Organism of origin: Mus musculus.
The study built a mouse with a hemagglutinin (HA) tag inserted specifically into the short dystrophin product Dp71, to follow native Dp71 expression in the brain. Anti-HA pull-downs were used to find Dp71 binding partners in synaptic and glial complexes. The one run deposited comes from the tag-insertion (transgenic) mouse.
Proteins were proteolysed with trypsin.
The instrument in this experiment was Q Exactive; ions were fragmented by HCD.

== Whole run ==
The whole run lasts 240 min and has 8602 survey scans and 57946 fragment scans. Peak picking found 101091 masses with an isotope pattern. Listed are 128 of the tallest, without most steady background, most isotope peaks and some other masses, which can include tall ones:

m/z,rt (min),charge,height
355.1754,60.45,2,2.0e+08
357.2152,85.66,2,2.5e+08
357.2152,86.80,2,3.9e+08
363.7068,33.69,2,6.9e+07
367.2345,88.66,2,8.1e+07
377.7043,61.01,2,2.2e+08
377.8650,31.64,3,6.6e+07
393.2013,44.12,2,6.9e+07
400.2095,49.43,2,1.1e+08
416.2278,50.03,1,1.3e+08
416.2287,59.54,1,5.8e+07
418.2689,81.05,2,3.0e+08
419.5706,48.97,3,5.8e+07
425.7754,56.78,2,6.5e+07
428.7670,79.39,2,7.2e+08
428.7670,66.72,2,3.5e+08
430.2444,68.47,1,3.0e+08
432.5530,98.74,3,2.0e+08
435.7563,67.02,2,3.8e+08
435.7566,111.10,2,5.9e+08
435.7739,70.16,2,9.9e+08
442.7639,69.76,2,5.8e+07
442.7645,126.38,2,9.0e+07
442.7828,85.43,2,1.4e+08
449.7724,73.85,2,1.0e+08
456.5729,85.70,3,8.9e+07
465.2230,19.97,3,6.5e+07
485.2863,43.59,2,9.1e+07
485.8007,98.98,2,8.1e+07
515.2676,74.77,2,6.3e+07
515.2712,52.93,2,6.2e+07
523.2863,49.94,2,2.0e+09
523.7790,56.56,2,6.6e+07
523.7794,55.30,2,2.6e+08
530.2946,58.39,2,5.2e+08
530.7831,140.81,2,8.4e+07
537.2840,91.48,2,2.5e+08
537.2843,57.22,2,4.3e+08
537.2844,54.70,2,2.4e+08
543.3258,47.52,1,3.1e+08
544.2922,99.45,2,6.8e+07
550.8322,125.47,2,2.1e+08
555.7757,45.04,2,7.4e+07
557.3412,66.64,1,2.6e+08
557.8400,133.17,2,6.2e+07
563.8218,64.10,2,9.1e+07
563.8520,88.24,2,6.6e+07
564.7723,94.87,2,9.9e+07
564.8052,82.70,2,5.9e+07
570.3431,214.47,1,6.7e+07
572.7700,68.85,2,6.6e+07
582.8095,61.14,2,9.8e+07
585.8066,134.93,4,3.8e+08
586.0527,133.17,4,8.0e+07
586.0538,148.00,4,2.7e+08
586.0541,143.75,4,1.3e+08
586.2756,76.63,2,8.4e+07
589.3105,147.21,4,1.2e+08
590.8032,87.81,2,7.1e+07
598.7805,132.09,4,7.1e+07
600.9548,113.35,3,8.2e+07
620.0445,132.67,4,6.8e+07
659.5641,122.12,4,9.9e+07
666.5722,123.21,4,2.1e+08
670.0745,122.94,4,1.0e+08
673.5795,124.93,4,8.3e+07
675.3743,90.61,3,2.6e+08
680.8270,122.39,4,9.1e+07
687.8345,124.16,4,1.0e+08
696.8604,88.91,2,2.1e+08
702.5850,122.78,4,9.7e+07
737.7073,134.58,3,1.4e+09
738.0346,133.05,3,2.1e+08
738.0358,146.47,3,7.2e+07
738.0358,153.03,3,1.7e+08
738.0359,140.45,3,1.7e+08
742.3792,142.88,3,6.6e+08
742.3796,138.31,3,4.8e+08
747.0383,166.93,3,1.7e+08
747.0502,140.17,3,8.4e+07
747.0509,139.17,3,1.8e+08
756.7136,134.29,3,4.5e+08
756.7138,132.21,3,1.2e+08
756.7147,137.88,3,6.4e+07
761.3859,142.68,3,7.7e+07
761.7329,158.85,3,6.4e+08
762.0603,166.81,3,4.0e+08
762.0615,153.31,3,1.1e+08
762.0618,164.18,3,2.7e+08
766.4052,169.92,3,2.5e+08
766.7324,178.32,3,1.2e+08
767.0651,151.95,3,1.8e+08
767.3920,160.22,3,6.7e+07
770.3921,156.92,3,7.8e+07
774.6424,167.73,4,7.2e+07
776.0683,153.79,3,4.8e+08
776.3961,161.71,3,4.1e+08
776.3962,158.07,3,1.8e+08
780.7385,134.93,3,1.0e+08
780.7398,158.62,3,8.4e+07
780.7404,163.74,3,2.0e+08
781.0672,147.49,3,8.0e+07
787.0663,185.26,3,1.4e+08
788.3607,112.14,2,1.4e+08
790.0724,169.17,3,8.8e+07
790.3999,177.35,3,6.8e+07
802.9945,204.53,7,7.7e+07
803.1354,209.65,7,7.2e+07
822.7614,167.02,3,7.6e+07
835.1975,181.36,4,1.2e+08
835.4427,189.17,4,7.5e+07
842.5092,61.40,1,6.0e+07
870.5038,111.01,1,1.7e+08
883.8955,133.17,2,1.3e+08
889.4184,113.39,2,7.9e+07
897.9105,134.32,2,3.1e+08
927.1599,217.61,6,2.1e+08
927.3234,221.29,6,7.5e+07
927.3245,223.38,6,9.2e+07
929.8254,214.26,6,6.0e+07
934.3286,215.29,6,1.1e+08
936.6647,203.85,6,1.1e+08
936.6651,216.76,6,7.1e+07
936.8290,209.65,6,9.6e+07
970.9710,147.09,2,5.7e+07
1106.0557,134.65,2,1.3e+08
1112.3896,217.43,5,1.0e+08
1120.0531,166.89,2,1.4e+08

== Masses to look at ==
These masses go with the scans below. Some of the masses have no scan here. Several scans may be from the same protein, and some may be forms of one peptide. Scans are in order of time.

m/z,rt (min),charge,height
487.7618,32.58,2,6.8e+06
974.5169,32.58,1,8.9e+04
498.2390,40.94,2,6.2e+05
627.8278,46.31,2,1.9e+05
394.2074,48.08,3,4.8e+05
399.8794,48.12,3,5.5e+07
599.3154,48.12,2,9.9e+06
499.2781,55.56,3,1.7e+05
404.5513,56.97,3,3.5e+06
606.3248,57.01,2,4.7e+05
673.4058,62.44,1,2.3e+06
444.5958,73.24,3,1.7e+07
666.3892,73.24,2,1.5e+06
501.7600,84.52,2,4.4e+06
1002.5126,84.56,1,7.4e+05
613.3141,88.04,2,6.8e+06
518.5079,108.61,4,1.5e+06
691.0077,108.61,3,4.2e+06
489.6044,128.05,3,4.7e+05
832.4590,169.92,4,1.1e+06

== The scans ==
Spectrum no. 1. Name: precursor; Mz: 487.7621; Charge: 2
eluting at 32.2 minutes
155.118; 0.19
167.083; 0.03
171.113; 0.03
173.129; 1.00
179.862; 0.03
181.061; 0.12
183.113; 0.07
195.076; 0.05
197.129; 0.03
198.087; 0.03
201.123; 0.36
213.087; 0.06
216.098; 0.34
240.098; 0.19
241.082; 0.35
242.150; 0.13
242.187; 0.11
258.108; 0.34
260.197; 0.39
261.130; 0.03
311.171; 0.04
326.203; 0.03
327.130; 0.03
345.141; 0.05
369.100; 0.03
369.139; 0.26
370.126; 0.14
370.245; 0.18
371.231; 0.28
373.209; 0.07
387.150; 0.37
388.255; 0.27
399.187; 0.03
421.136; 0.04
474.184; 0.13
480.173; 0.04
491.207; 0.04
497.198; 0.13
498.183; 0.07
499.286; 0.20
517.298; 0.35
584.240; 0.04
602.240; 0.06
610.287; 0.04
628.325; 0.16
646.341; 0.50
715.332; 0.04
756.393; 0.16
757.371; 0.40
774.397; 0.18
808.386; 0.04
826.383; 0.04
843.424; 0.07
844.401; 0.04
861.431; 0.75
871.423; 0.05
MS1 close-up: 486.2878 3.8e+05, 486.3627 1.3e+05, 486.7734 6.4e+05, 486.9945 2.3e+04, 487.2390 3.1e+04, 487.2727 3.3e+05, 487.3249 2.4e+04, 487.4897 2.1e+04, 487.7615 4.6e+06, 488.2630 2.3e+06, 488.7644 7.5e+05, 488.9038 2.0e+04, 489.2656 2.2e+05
Assigned peaks:
260.197 y2
388.255 y3
517.298 y4
646.341 y5
774.397 y6
861.431 y7
201.123 b2
715.332 b6
242.187 y2-18
370.245 y3-18
371.231 y3-17
499.286 y4-18
628.325 y5-18
756.393 y6-18
757.371 y6-17
843.424 y7-18
844.401 y7-17
183.113 b2-18
311.171 b3-18
173.129 a2
198.087 SQ-18 internal
216.098 SQ internal
240.098 QE-18 internal
242.150 QL internal
258.108 QE internal
327.130 SQE-18 internal
345.141 SQE internal
369.139 QEE-18 internal
387.150 QEE internal
474.184 SQEE internal
Peptide candidates:
1) LSQEEQLK | firm, 99%

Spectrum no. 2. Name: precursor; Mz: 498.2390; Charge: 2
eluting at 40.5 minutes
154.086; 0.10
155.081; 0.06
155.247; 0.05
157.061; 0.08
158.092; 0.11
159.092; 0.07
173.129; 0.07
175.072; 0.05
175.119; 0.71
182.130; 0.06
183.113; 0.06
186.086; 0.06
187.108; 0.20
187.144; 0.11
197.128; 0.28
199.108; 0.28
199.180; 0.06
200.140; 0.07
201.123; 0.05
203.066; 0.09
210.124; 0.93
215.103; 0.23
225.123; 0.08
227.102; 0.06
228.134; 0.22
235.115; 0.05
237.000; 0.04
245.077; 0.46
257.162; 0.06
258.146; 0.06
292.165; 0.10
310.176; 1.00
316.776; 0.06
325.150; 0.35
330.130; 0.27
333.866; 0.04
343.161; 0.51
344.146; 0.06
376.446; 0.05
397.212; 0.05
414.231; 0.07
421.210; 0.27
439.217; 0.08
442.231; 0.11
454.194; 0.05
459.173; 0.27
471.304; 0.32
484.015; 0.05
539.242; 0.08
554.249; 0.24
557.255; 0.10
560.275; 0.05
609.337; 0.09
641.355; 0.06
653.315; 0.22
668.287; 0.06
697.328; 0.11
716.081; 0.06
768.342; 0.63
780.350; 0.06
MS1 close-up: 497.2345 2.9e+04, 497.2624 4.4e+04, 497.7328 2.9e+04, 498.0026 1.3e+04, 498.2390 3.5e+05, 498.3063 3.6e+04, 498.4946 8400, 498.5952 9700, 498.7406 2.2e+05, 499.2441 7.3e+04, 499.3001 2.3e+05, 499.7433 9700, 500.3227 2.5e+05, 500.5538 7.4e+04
Assigned peaks:
310.176 y2
439.217 y3
554.249 y4
653.315 y5
768.342 y6
228.134 b2
343.161 b3
442.231 b4
557.255 b5
292.165 y2-18
421.210 y3-18
210.124 b2-18
325.150 b3-18
539.242 b5-18
668.287 b6-18
200.140 a2
187.108 DV-28 internal
215.103 DV internal
245.077 DE internal
330.130 DVD internal
344.146 VDE internal
459.173 DVDE internal
Peptide candidates:
1) (fo)-AKDVDEYK | good, 90%

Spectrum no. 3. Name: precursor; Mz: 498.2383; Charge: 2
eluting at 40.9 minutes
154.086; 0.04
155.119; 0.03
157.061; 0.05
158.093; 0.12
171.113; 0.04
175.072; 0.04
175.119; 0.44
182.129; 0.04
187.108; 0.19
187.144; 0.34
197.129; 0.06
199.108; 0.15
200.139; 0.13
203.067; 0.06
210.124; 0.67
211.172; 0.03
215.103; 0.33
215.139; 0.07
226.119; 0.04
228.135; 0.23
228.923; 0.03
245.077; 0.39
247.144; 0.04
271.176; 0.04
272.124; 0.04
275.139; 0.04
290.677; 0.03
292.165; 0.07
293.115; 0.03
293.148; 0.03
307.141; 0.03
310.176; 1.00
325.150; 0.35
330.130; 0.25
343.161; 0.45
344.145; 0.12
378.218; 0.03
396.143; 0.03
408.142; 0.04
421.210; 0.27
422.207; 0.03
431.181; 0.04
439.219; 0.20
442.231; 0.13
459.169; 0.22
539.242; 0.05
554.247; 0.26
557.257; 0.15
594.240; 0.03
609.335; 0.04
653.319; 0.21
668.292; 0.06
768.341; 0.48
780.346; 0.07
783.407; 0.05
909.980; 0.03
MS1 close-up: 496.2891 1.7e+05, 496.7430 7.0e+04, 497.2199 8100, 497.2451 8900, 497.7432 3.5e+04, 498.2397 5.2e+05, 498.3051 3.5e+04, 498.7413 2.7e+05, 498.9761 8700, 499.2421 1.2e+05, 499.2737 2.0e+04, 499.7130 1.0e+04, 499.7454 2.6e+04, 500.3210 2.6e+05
Same precursor as scan 2 and at about the same time. Shared peaks include scan 2's b3, b4, b5, y2, y3, y4, y5 and y6.
Assigned peaks:
310.176 y2
439.219 y3
554.247 y4
653.319 y5
768.341 y6
228.135 b2
343.161 b3
442.231 b4
557.257 b5
292.165 y2-18
293.148 y2-17
421.210 y3-18
210.124 b2-18
325.150 b3-18
539.242 b5-18
668.292 b6-18
200.139 a2
187.108 DV-28 internal
215.103 DV internal
245.077 DE internal
293.115 EY internal
330.130 DVD internal
344.145 VDE internal
408.142 DEY internal
459.169 DVDE internal
Peptide candidates:
1) (fo)-AKDVDEYK | good, 90%

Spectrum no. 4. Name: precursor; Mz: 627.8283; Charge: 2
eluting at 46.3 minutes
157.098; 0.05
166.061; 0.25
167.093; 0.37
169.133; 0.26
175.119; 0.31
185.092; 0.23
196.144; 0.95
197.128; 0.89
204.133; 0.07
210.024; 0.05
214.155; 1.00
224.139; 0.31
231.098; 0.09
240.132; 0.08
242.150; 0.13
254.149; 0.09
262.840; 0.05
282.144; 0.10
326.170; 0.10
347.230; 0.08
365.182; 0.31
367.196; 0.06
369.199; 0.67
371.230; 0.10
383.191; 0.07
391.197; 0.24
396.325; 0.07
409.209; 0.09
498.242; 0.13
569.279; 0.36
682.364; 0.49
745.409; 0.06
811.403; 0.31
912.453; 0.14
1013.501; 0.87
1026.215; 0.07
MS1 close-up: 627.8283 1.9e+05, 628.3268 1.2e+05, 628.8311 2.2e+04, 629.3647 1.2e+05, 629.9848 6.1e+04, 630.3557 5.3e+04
Assigned peaks:
175.119 y1
369.199 y2
498.242 y3
569.279 y4
682.364 y5
811.403 y6
912.453 y7
1013.501 y8
242.150 b2
224.139 b2-18
326.170 b3-17
214.155 a2
231.098 TE internal
Peptide candidates:
1) QITTELAEH(cam)R | fair, 75%
2) another sequence or form | speculative, 25%

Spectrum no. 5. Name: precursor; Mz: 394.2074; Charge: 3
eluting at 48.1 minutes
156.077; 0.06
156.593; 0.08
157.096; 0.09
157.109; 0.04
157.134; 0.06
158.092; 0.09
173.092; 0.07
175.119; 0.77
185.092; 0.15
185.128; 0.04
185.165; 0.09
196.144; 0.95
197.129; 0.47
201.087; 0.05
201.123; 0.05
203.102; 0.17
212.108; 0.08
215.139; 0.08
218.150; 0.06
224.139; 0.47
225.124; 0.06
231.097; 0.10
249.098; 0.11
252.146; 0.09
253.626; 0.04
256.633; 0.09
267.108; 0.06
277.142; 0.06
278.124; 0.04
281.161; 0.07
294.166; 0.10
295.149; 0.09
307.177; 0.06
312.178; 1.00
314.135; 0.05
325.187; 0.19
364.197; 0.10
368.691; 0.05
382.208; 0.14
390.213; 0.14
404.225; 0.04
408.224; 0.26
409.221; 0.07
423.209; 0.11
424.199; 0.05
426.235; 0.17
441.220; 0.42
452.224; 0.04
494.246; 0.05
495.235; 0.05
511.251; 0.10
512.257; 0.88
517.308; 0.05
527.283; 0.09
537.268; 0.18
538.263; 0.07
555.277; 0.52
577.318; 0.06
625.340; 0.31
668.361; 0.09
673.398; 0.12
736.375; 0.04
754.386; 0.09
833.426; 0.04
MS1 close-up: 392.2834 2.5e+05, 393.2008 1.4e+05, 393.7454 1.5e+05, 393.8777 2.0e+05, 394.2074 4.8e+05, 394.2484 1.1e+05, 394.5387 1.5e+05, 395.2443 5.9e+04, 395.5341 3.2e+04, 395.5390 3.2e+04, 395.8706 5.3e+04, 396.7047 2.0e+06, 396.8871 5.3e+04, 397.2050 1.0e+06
Assigned peaks:
175.119 y1
312.178 y2
156.593 y2^2
441.220 y3
512.257 y4
256.633 y4^2
625.340 y5
754.386 y6
225.124 b2
157.109 y1-18
158.092 y1-17
294.166 y2-18
295.149 y2-17
423.209 y3-18
212.108 y3-18^2
494.246 y4-18
495.235 y4-17
736.375 y6-18
368.691 y6-18^2
197.129 a2
157.134 LA-28 internal
173.092 AE-28 internal
185.092 TT-18 internal
185.128 LA internal
201.087 AE internal
203.102 TT internal
215.139 IT internal
231.097 TE internal
249.098 EH-18 internal
267.108 EH internal
Peptide candidates:
1) (pyro)-QITTELAEHR | good, 90%

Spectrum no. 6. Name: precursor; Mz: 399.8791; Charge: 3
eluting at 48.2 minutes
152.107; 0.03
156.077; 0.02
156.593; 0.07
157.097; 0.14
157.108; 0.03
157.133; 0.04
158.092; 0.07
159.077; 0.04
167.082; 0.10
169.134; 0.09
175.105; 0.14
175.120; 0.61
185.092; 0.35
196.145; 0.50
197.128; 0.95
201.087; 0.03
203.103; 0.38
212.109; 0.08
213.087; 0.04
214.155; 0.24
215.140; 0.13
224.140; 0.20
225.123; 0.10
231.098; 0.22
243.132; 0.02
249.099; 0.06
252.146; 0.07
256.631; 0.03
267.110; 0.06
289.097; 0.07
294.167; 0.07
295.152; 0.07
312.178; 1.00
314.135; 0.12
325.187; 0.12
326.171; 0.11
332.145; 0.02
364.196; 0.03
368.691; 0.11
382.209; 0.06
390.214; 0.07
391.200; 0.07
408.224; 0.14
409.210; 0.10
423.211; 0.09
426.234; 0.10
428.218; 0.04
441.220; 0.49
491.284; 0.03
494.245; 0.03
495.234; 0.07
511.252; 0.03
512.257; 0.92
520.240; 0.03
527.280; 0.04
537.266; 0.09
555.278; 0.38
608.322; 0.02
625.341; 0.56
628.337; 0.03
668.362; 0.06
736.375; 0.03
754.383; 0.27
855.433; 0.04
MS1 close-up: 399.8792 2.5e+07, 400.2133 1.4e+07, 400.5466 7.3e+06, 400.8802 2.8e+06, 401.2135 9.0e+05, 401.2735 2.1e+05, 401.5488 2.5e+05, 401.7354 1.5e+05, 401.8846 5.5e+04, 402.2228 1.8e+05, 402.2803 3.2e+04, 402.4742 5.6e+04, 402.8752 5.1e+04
Compared with scan 5, this peptide measures about 17.02 Da heavier. Recurring here: that scan's y1, y2, y2^2, y3, y4, y4^2, y5 and y6.
Assigned peaks:
175.120 y1
312.178 y2
156.593 y2^2
441.220 y3
512.257 y4
256.631 y4^2
625.341 y5
754.383 y6
855.433 y7
428.218 y7^2
157.108 y1-18
158.092 y1-17
294.167 y2-18
295.152 y2-17
423.211 y3-18
212.109 y3-18^2
494.245 y4-18
495.234 y4-17
736.375 y6-18
368.691 y6-18^2
224.140 b2-18
225.123 b2-17
325.187 b3-18
326.171 b3-17
426.234 b4-18
555.278 b5-18
668.362 b6-18
214.155 a2
185.092 TT-18 internal
197.128 IT-18 internal
201.087 AE internal
203.103 TT internal
213.087 TE-18 internal
215.140 IT internal
231.098 TE internal
243.132 EL internal
249.099 EH-18 internal
267.110 EH internal
314.135 TTE-18 internal
332.145 TTE internal
Peptide candidates:
1) QITTELAEHR | firm, 99%

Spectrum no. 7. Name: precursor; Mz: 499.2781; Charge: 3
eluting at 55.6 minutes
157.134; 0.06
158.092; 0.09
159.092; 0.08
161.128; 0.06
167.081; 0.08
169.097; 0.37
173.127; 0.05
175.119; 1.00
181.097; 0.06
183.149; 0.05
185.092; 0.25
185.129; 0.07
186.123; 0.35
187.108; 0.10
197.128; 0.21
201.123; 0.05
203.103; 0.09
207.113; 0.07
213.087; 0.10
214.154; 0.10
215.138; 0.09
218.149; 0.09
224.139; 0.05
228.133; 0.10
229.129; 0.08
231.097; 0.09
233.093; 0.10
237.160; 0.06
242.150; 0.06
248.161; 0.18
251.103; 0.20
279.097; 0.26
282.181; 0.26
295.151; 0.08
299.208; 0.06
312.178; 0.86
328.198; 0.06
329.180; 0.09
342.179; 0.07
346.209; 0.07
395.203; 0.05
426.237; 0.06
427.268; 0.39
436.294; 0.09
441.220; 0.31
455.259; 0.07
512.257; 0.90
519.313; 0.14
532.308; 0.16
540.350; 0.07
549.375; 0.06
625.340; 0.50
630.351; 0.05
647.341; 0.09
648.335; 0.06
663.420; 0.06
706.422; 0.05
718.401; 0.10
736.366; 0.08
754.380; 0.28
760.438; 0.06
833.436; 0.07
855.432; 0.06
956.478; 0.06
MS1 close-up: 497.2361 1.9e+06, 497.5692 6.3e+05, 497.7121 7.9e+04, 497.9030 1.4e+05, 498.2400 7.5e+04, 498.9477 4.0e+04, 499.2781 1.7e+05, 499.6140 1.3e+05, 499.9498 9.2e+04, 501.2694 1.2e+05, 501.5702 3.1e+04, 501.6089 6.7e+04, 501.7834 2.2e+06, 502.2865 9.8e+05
Against scan 6, this peptide measures about 298.20 Da heavier. Recurring here: that scan's y1, y2, y3, y4, y5, y6 and y7.
Assigned peaks:
175.119 y1
312.178 y2
441.220 y3
512.257 y4
625.340 y5
754.380 y6
855.432 y7
956.478 y8
299.208 b2
427.268 b3
540.350 b4
158.092 y1-17
295.151 y2-17
282.181 b2-17
157.134 LA-28 internal
185.092 TT-18 internal
185.129 LA internal
197.128 IT-18 internal
203.103 TT internal
213.087 TE-18 internal
214.154 QI-28 internal
215.138 IT internal
231.097 TE internal
242.150 QI internal
Peptide candidates:
1) (cam)-LKQITTELAEHR | fair, 65%
2) LK(cam)QITTELAEHR | speculative, 10%
3) another sequence or form | speculative, 25%
The fragments leave the site open.

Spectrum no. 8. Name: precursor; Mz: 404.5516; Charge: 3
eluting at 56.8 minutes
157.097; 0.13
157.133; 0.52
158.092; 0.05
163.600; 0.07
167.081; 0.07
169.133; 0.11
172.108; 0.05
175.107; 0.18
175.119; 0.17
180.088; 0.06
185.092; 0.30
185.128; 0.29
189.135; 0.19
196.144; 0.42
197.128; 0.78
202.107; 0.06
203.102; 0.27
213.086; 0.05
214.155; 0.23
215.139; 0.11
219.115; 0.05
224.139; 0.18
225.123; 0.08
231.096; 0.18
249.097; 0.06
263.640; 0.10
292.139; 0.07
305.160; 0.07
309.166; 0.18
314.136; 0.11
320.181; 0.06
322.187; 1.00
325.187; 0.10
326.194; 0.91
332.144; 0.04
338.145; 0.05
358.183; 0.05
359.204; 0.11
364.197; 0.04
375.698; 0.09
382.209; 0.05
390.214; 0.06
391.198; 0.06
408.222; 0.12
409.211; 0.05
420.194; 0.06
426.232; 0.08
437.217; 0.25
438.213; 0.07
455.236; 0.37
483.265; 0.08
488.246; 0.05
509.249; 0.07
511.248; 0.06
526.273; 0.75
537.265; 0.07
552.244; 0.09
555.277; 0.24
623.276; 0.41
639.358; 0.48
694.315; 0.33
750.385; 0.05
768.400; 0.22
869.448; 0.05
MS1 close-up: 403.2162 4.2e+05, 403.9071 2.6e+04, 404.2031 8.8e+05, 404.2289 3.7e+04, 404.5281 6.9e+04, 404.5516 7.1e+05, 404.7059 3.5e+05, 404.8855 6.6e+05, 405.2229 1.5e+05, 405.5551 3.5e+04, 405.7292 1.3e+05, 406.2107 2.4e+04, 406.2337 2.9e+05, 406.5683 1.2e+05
Relative to scan 6, the neutral mass is about 14.02 Da heavier. Shifted by that mass, divided by the ion's charge: scan 6's y1 to 189.135, y2 to 326.194, y2^2 to 163.600, y3 to 455.236, y4 to 526.273.
Assigned peaks:
189.135 y1
326.194 y2
163.600 y2^2
455.236 y3
526.273 y4
263.640 y4^2
639.358 y5
320.181 y5^2
768.400 y6
869.448 y7
172.108 y1-17
309.166 y2-17
438.213 y3-17
219.115 y3-18^2
509.249 y4-17
750.385 y6-18
375.698 y6-18^2
224.139 b2-18
225.123 b2-17
325.187 b3-18
426.232 b4-18
555.277 b5-18
214.155 a2
314.136 TTE-18 internal
332.144 TTE internal
338.145 AEH internal
Peptide candidates:
1) QITTELAEHR(me) | good, 90%

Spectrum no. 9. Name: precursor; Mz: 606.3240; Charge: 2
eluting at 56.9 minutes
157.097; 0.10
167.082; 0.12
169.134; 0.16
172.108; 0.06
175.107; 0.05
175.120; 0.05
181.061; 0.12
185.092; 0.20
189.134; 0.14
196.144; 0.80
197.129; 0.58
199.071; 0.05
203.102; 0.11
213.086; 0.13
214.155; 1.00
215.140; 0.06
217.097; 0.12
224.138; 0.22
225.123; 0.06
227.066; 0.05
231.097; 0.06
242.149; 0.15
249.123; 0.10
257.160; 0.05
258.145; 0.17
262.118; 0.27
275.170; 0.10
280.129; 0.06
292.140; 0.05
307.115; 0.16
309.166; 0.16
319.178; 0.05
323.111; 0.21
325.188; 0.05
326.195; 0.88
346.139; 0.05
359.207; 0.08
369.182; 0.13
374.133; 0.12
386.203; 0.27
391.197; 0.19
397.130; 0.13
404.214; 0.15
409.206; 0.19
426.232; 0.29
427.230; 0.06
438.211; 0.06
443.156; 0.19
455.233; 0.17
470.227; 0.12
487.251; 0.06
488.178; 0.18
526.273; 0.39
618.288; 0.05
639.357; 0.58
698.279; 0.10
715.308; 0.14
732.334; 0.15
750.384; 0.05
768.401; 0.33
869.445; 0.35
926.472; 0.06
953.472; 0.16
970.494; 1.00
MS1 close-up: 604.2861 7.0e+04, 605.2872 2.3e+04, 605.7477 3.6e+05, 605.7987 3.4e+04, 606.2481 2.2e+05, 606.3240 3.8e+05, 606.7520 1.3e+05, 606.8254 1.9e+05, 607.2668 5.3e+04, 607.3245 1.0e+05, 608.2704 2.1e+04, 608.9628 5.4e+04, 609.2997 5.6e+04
Same neutral mass as scan 8, in a different charge state and at about the same time. The peaks in common include scan 8's y1, y2, y3, y4, y5, y6 and y7.
Assigned peaks:
189.134 y1
326.195 y2
455.233 y3
526.273 y4
639.357 y5
768.401 y6
869.445 y7
970.494 y8
242.149 b2
172.108 y1-17
309.166 y2-17
438.211 y3-17
750.384 y6-18
953.472 y8-17
224.138 b2-18
225.123 b2-17
325.188 b3-18
426.232 b4-18
214.155 a2
175.107 TT-28 internal
185.092 TT-18 internal
197.129 IT-18 internal
203.102 TT internal
213.086 TE-18 internal
215.140 IT internal
231.097 TE internal
Peptide candidates:
1) QITTELAEHR(me) | good, 90%

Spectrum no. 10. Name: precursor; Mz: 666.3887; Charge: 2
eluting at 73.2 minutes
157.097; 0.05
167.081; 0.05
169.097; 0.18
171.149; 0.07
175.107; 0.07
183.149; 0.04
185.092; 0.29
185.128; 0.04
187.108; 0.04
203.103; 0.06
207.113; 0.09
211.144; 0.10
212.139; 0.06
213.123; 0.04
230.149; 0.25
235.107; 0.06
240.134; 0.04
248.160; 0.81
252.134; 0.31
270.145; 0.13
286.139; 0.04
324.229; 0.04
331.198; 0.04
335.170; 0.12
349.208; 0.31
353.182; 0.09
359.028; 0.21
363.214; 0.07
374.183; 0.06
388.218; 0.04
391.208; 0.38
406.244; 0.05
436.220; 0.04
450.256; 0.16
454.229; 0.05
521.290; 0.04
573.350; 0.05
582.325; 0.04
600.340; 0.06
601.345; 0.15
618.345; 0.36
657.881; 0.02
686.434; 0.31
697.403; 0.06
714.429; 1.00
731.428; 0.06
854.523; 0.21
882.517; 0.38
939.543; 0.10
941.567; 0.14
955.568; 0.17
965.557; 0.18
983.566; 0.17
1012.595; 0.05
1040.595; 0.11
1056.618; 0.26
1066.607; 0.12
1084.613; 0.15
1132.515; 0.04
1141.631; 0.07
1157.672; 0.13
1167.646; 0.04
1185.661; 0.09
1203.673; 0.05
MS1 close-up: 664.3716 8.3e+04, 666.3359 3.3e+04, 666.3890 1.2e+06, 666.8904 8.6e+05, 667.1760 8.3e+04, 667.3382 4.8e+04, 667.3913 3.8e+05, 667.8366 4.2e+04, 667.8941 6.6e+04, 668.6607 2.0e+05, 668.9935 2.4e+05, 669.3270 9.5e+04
Assigned peaks:
248.160 y2
349.208 y3
450.256 y4
521.290 y5
618.345 y6
731.428 y7
941.567 y9
235.107 b2
391.208 b3
601.345 b5
714.429 b6
406.244 b7^2
882.517 b8
983.566 b9
1084.613 b10
1185.661 b11
230.149 y2-18
331.198 y3-18
600.340 y6-18
374.183 b3-17
697.403 b6-17
965.557 b9-18
1066.607 b10-18
1167.646 b11-18
207.113 a2
363.214 a3
573.350 a5
686.434 a6
854.523 a8
955.568 a9
1056.618 a10
1157.672 a11
169.097 PA internal
175.107 TT-28 internal
183.149 PL-28 internal
185.092 TT-18 internal
203.103 TT internal
211.144 PL internal
252.134 PAT-18 internal
270.145 PAT internal
324.229 PLL internal
Peptide candidates:
1) FSRPLLPATTTK | firm, 99%

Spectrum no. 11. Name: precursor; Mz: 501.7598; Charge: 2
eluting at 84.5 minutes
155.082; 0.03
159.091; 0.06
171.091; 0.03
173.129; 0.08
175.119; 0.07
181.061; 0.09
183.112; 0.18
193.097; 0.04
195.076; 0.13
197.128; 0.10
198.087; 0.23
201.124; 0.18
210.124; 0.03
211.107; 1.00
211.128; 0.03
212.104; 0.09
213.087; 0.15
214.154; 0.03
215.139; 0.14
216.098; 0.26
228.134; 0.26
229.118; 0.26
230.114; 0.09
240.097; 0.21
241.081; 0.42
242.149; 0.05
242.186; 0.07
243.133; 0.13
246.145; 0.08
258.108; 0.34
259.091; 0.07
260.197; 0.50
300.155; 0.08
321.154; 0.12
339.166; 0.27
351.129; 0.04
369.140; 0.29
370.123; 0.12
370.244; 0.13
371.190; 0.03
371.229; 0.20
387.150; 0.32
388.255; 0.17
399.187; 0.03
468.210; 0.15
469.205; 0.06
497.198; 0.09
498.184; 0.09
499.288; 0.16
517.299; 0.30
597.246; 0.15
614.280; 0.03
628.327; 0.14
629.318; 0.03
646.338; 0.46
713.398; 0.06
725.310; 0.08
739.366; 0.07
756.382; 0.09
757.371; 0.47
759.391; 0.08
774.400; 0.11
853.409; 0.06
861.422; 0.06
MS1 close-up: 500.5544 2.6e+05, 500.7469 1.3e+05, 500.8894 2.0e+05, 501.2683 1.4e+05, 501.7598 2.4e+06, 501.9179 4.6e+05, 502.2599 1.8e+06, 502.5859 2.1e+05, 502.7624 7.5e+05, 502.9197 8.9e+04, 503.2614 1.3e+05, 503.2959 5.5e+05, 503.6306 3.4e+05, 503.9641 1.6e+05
Against scan 1, the neutral mass is about 28.00 Da heavier. The peaks in common include that scan's y2, y3, y4, y5, y6 and y7. Moved by the same mass: scan 1's b2 to 229.118.
Assigned peaks:
260.197 y2
388.255 y3
517.299 y4
646.338 y5
774.400 y6
861.422 y7
229.118 b2
242.186 y2-18
370.244 y3-18
371.229 y3-17
499.288 y4-18
628.327 y5-18
629.318 y5-17
756.382 y6-18
757.371 y6-17
211.107 b2-18
339.166 b3-18
468.210 b4-18
597.246 b5-18
725.310 b6-18
201.124 a2
198.087 SQ-18 internal
214.154 QL-28 internal
216.098 SQ internal
230.114 QE-28 internal
240.097 QE-18 internal
241.081 EE-18 internal
242.149 QL internal
258.108 QE internal
259.091 EE internal
369.140 QEE-18 internal
371.190 EQL internal
387.150 QEE internal
Peptide candidates:
1) (fo)-LSQEEQLK | good, 90%

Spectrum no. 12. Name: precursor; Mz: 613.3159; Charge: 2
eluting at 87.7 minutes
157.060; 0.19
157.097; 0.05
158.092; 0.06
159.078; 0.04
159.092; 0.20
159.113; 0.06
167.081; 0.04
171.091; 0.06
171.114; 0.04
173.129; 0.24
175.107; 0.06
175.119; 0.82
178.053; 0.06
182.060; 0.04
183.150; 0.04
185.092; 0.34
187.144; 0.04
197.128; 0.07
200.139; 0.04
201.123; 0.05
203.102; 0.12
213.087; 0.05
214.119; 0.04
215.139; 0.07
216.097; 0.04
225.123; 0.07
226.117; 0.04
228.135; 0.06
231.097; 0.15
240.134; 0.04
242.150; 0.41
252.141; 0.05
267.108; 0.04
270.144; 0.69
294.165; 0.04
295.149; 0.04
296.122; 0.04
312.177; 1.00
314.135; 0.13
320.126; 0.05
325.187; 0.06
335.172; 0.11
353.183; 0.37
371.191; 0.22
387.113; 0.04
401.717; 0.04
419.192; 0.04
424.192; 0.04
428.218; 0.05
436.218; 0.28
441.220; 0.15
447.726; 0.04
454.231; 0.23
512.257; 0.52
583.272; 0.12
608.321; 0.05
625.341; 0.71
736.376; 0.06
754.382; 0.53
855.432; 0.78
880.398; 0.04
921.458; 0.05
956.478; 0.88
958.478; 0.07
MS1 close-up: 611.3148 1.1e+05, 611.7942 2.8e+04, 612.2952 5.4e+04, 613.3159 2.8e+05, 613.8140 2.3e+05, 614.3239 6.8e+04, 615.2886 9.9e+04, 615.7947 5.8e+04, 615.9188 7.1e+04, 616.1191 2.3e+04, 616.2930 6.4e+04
Against scan 6, this peptide measures about 28.00 Da heavier. Recurring here: scan 6's y1, y2, y3, y4, y5, y6, y7 and y7^2.
Assigned peaks:
175.119 y1
312.177 y2
441.220 y3
512.257 y4
625.341 y5
754.382 y6
855.432 y7
428.218 y7^2
956.478 y8
157.060 b1
270.144 b2
371.191 b3
158.092 y1-17
294.165 y2-18
295.149 y2-17
424.192 y3-17
736.376 y6-18
353.183 b3-18
454.231 b4-18
583.272 b5-18
242.150 a2
175.107 TT-28 internal
185.092 TT-18 internal
187.144 IT-28 internal
197.128 IT-18 internal
203.102 TT internal
213.087 TE-18 internal
215.139 IT internal
231.097 TE internal
267.108 EH internal
Peptide candidates:
1) (fo)-QITTELAEHR | good, 90%

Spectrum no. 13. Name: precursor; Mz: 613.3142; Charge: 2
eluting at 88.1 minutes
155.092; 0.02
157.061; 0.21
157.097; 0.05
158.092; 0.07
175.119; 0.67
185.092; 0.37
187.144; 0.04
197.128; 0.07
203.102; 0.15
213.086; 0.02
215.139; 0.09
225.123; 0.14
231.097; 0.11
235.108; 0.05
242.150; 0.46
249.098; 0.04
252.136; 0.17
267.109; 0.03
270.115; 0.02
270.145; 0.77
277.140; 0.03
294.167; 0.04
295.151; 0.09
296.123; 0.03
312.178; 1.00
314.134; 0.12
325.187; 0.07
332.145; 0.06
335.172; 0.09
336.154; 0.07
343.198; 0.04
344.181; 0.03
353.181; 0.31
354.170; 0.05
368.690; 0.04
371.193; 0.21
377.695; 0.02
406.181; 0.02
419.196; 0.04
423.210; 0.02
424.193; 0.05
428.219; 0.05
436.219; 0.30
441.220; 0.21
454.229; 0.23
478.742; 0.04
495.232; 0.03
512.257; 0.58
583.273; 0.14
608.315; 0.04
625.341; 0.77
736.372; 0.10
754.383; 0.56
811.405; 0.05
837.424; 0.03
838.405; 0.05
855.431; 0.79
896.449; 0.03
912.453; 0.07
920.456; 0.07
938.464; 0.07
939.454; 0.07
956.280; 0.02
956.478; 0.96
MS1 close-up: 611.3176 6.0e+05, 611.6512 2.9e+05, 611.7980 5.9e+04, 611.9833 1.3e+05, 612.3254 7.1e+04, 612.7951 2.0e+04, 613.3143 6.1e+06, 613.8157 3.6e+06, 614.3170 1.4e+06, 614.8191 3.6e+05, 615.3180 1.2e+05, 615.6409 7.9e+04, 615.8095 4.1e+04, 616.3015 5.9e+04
Same precursor as scan 12 and at about the same time. The peaks in common include that scan's y2, y3, y4, y5, y6, y7, y7^2 and y8.
Assigned peaks:
175.119 y1
312.178 y2
441.220 y3
512.257 y4
625.341 y5
754.383 y6
377.695 y6^2
855.431 y7
428.219 y7^2
956.478 y8
478.742 y8^2
157.061 b1
270.145 b2
371.193 b3
158.092 y1-17
294.167 y2-18
295.151 y2-17
423.210 y3-18
424.193 y3-17
495.232 y4-17
608.315 y5-17
736.372 y6-18
368.690 y6-18^2
837.424 y7-18
838.405 y7-17
938.464 y8-18
939.454 y8-17
252.136 b2-18
353.181 b3-18
454.229 b4-18
583.273 b5-18
242.150 a2
343.198 a3
185.092 TT-18 internal
187.144 IT-28 internal
197.128 IT-18 internal
203.102 TT internal
213.086 TE-18 internal
215.139 IT internal
231.097 TE internal
249.098 EH-18 internal
267.109 EH internal
314.134 TTE-18 internal
332.145 TTE internal
344.181 TEL internal
Peptide candidates:
1) (fo)-QITTELAEHR | good, 90%

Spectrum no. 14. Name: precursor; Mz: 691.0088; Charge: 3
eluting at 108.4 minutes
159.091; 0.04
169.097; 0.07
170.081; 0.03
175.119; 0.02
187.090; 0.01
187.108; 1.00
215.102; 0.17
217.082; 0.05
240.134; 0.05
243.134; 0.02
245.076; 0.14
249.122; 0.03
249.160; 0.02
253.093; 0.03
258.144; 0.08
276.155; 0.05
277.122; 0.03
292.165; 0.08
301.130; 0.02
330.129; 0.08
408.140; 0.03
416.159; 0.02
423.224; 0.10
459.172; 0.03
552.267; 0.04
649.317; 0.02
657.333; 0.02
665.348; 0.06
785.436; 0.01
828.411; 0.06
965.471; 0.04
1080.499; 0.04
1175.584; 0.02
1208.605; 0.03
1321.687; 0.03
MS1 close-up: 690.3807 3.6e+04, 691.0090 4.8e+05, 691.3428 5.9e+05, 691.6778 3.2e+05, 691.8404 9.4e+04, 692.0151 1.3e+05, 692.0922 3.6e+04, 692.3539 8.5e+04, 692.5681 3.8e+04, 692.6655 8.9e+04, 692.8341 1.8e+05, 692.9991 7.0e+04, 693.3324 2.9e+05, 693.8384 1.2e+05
Assigned peaks:
276.155 y2
423.224 y3
552.267 y4
665.348 y5
828.411 y6
965.471 y7
1080.499 y8
1208.605 y9
1321.687 y10
215.102 b2
330.129 b3
459.172 b4
258.144 y2-18
187.108 a2
217.082 DE-28 internal
243.134 LE internal
245.076 DE internal
253.093 DH internal
292.165 YK internal
301.130 HY internal
408.140 DEY internal
416.159 DHY internal
Peptide candidates:
1) DVDEYKLKDHYLEFEK | firm, 99%

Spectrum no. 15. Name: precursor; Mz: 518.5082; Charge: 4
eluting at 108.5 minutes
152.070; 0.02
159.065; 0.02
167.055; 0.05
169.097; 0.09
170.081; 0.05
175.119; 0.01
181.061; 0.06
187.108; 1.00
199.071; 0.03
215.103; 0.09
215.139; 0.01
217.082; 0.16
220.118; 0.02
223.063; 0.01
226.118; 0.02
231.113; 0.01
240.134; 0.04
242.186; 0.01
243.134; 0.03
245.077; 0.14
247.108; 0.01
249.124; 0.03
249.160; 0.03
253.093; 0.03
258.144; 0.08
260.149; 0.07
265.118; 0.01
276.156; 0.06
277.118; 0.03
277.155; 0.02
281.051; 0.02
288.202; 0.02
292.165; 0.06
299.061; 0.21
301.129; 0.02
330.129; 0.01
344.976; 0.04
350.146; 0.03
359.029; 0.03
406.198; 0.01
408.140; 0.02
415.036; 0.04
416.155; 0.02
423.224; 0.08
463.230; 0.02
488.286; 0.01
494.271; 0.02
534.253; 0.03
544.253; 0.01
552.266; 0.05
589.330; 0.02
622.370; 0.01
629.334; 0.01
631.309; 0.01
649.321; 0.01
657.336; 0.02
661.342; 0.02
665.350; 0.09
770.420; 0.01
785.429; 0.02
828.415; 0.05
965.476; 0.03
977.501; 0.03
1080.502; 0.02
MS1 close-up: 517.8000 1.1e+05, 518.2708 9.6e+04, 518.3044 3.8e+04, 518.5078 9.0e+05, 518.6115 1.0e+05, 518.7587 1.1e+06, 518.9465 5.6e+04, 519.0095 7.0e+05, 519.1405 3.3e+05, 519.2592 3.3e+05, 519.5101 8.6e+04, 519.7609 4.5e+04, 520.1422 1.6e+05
The same neutral mass as scan 14, at another charge and at about the same time. The peaks in common include that scan's b3, y2, y3, y4, y5, y6, y7 and y8.
Assigned peaks:
276.156 y2
423.224 y3
552.266 y4
665.350 y5
828.415 y6
965.476 y7
1080.502 y8
661.342 y10^2
215.103 b2
330.129 b3
258.144 y2-18
406.198 y3-17
534.253 y4-18
187.108 a2
215.139 LE-28 internal
217.082 DE-28 internal
242.186 KL internal
243.134 LE internal
245.077 DE internal
249.124 EF-28 internal
249.160 YL-28 internal
253.093 DH internal
277.118 EF internal
277.155 YL internal
292.165 YK internal
301.129 HY internal
408.140 DEY internal
416.155 DHY internal
494.271 LKDH internal
544.253 KDHY internal
Peptide candidates:
1) DVDEYKLKDHYLEFEK | firm, 99%

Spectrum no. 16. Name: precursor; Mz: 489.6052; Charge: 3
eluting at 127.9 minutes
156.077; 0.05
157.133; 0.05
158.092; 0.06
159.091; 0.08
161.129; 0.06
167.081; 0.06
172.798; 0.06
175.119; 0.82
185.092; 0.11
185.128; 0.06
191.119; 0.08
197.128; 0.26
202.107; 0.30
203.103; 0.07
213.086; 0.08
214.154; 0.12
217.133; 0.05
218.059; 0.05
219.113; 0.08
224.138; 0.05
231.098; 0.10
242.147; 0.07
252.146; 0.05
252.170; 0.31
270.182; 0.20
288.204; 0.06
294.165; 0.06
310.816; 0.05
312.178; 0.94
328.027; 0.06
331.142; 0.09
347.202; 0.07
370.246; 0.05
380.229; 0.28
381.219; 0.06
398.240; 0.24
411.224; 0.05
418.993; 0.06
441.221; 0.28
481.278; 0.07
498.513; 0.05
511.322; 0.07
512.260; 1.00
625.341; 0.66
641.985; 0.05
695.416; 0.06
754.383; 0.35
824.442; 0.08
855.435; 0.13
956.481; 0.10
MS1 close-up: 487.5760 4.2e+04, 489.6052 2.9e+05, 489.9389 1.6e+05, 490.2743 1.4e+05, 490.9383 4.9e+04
Against scan 12, this peptide measures about 241.18 Da heavier. The peaks in common include scan 12's y1, y2, y3, y4, y5, y6, y7 and y8. Shifted by that mass: that scan's b1 to 398.240 (b3 here), b2 to 511.322 (b4 here).
Assigned peaks:
175.119 y1
312.178 y2
441.221 y3
512.260 y4
625.341 y5
754.383 y6
855.435 y7
956.481 y8
270.182 b2
398.240 b3
511.322 b4
158.092 y1-17
294.165 y2-18
252.170 b2-18
380.229 b3-18
695.416 b6-18
370.246 a3
157.133 LA-28 internal
185.092 TT-18 internal
185.128 LA internal
203.103 TT internal
213.086 TE-18 internal
231.098 TE internal
Peptide candidates:
1) (fo)-LKQITTELAEHR | good, 90%

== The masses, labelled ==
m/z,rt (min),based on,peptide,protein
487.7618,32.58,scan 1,LSQEEQLK,Psd3
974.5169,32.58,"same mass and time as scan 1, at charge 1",LSQEEQLK,Psd3
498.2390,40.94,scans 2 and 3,(fo)-AKDVDEYK,Psd3
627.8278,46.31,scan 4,QITTELAEH(cam)R (uncertain),"Psd3, if the peptide is right"
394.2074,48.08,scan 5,(pyro)-QITTELAEHR,Psd3
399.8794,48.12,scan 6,QITTELAEHR,Psd3
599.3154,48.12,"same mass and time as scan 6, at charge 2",QITTELAEHR,Psd3
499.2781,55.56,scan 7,(cam)-LKQITTELAEHR (uncertain),"Psd3, if the peptide is right"
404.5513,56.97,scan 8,QITTELAEHR(me),Psd3
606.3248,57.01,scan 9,QITTELAEHR(me),Psd3
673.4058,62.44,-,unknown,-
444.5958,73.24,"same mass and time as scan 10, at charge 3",FSRPLLPATTTK,Psd3
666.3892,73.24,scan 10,FSRPLLPATTTK,Psd3
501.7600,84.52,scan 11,(fo)-LSQEEQLK,Psd3
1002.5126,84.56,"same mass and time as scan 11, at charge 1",(fo)-LSQEEQLK,Psd3
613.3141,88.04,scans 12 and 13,(fo)-QITTELAEHR,Psd3
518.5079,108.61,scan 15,DVDEYKLKDHYLEFEK,Psd3
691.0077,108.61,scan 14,DVDEYKLKDHYLEFEK,Psd3
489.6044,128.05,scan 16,(fo)-LKQITTELAEHR,Psd3
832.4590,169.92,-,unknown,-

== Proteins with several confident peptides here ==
- Scans 1, 2, 3, 5, 6, 8, 9, 10, 11, 12, 13, 14, 15 and 16: 6 peptides of PH and SEC7 domain-containing protein 3 (Psd3, Q2PFD7). These scans cover residues 904-923, 929-940 and 950-967 of its 1037 residues. Scans 4 and 7 may belong here too.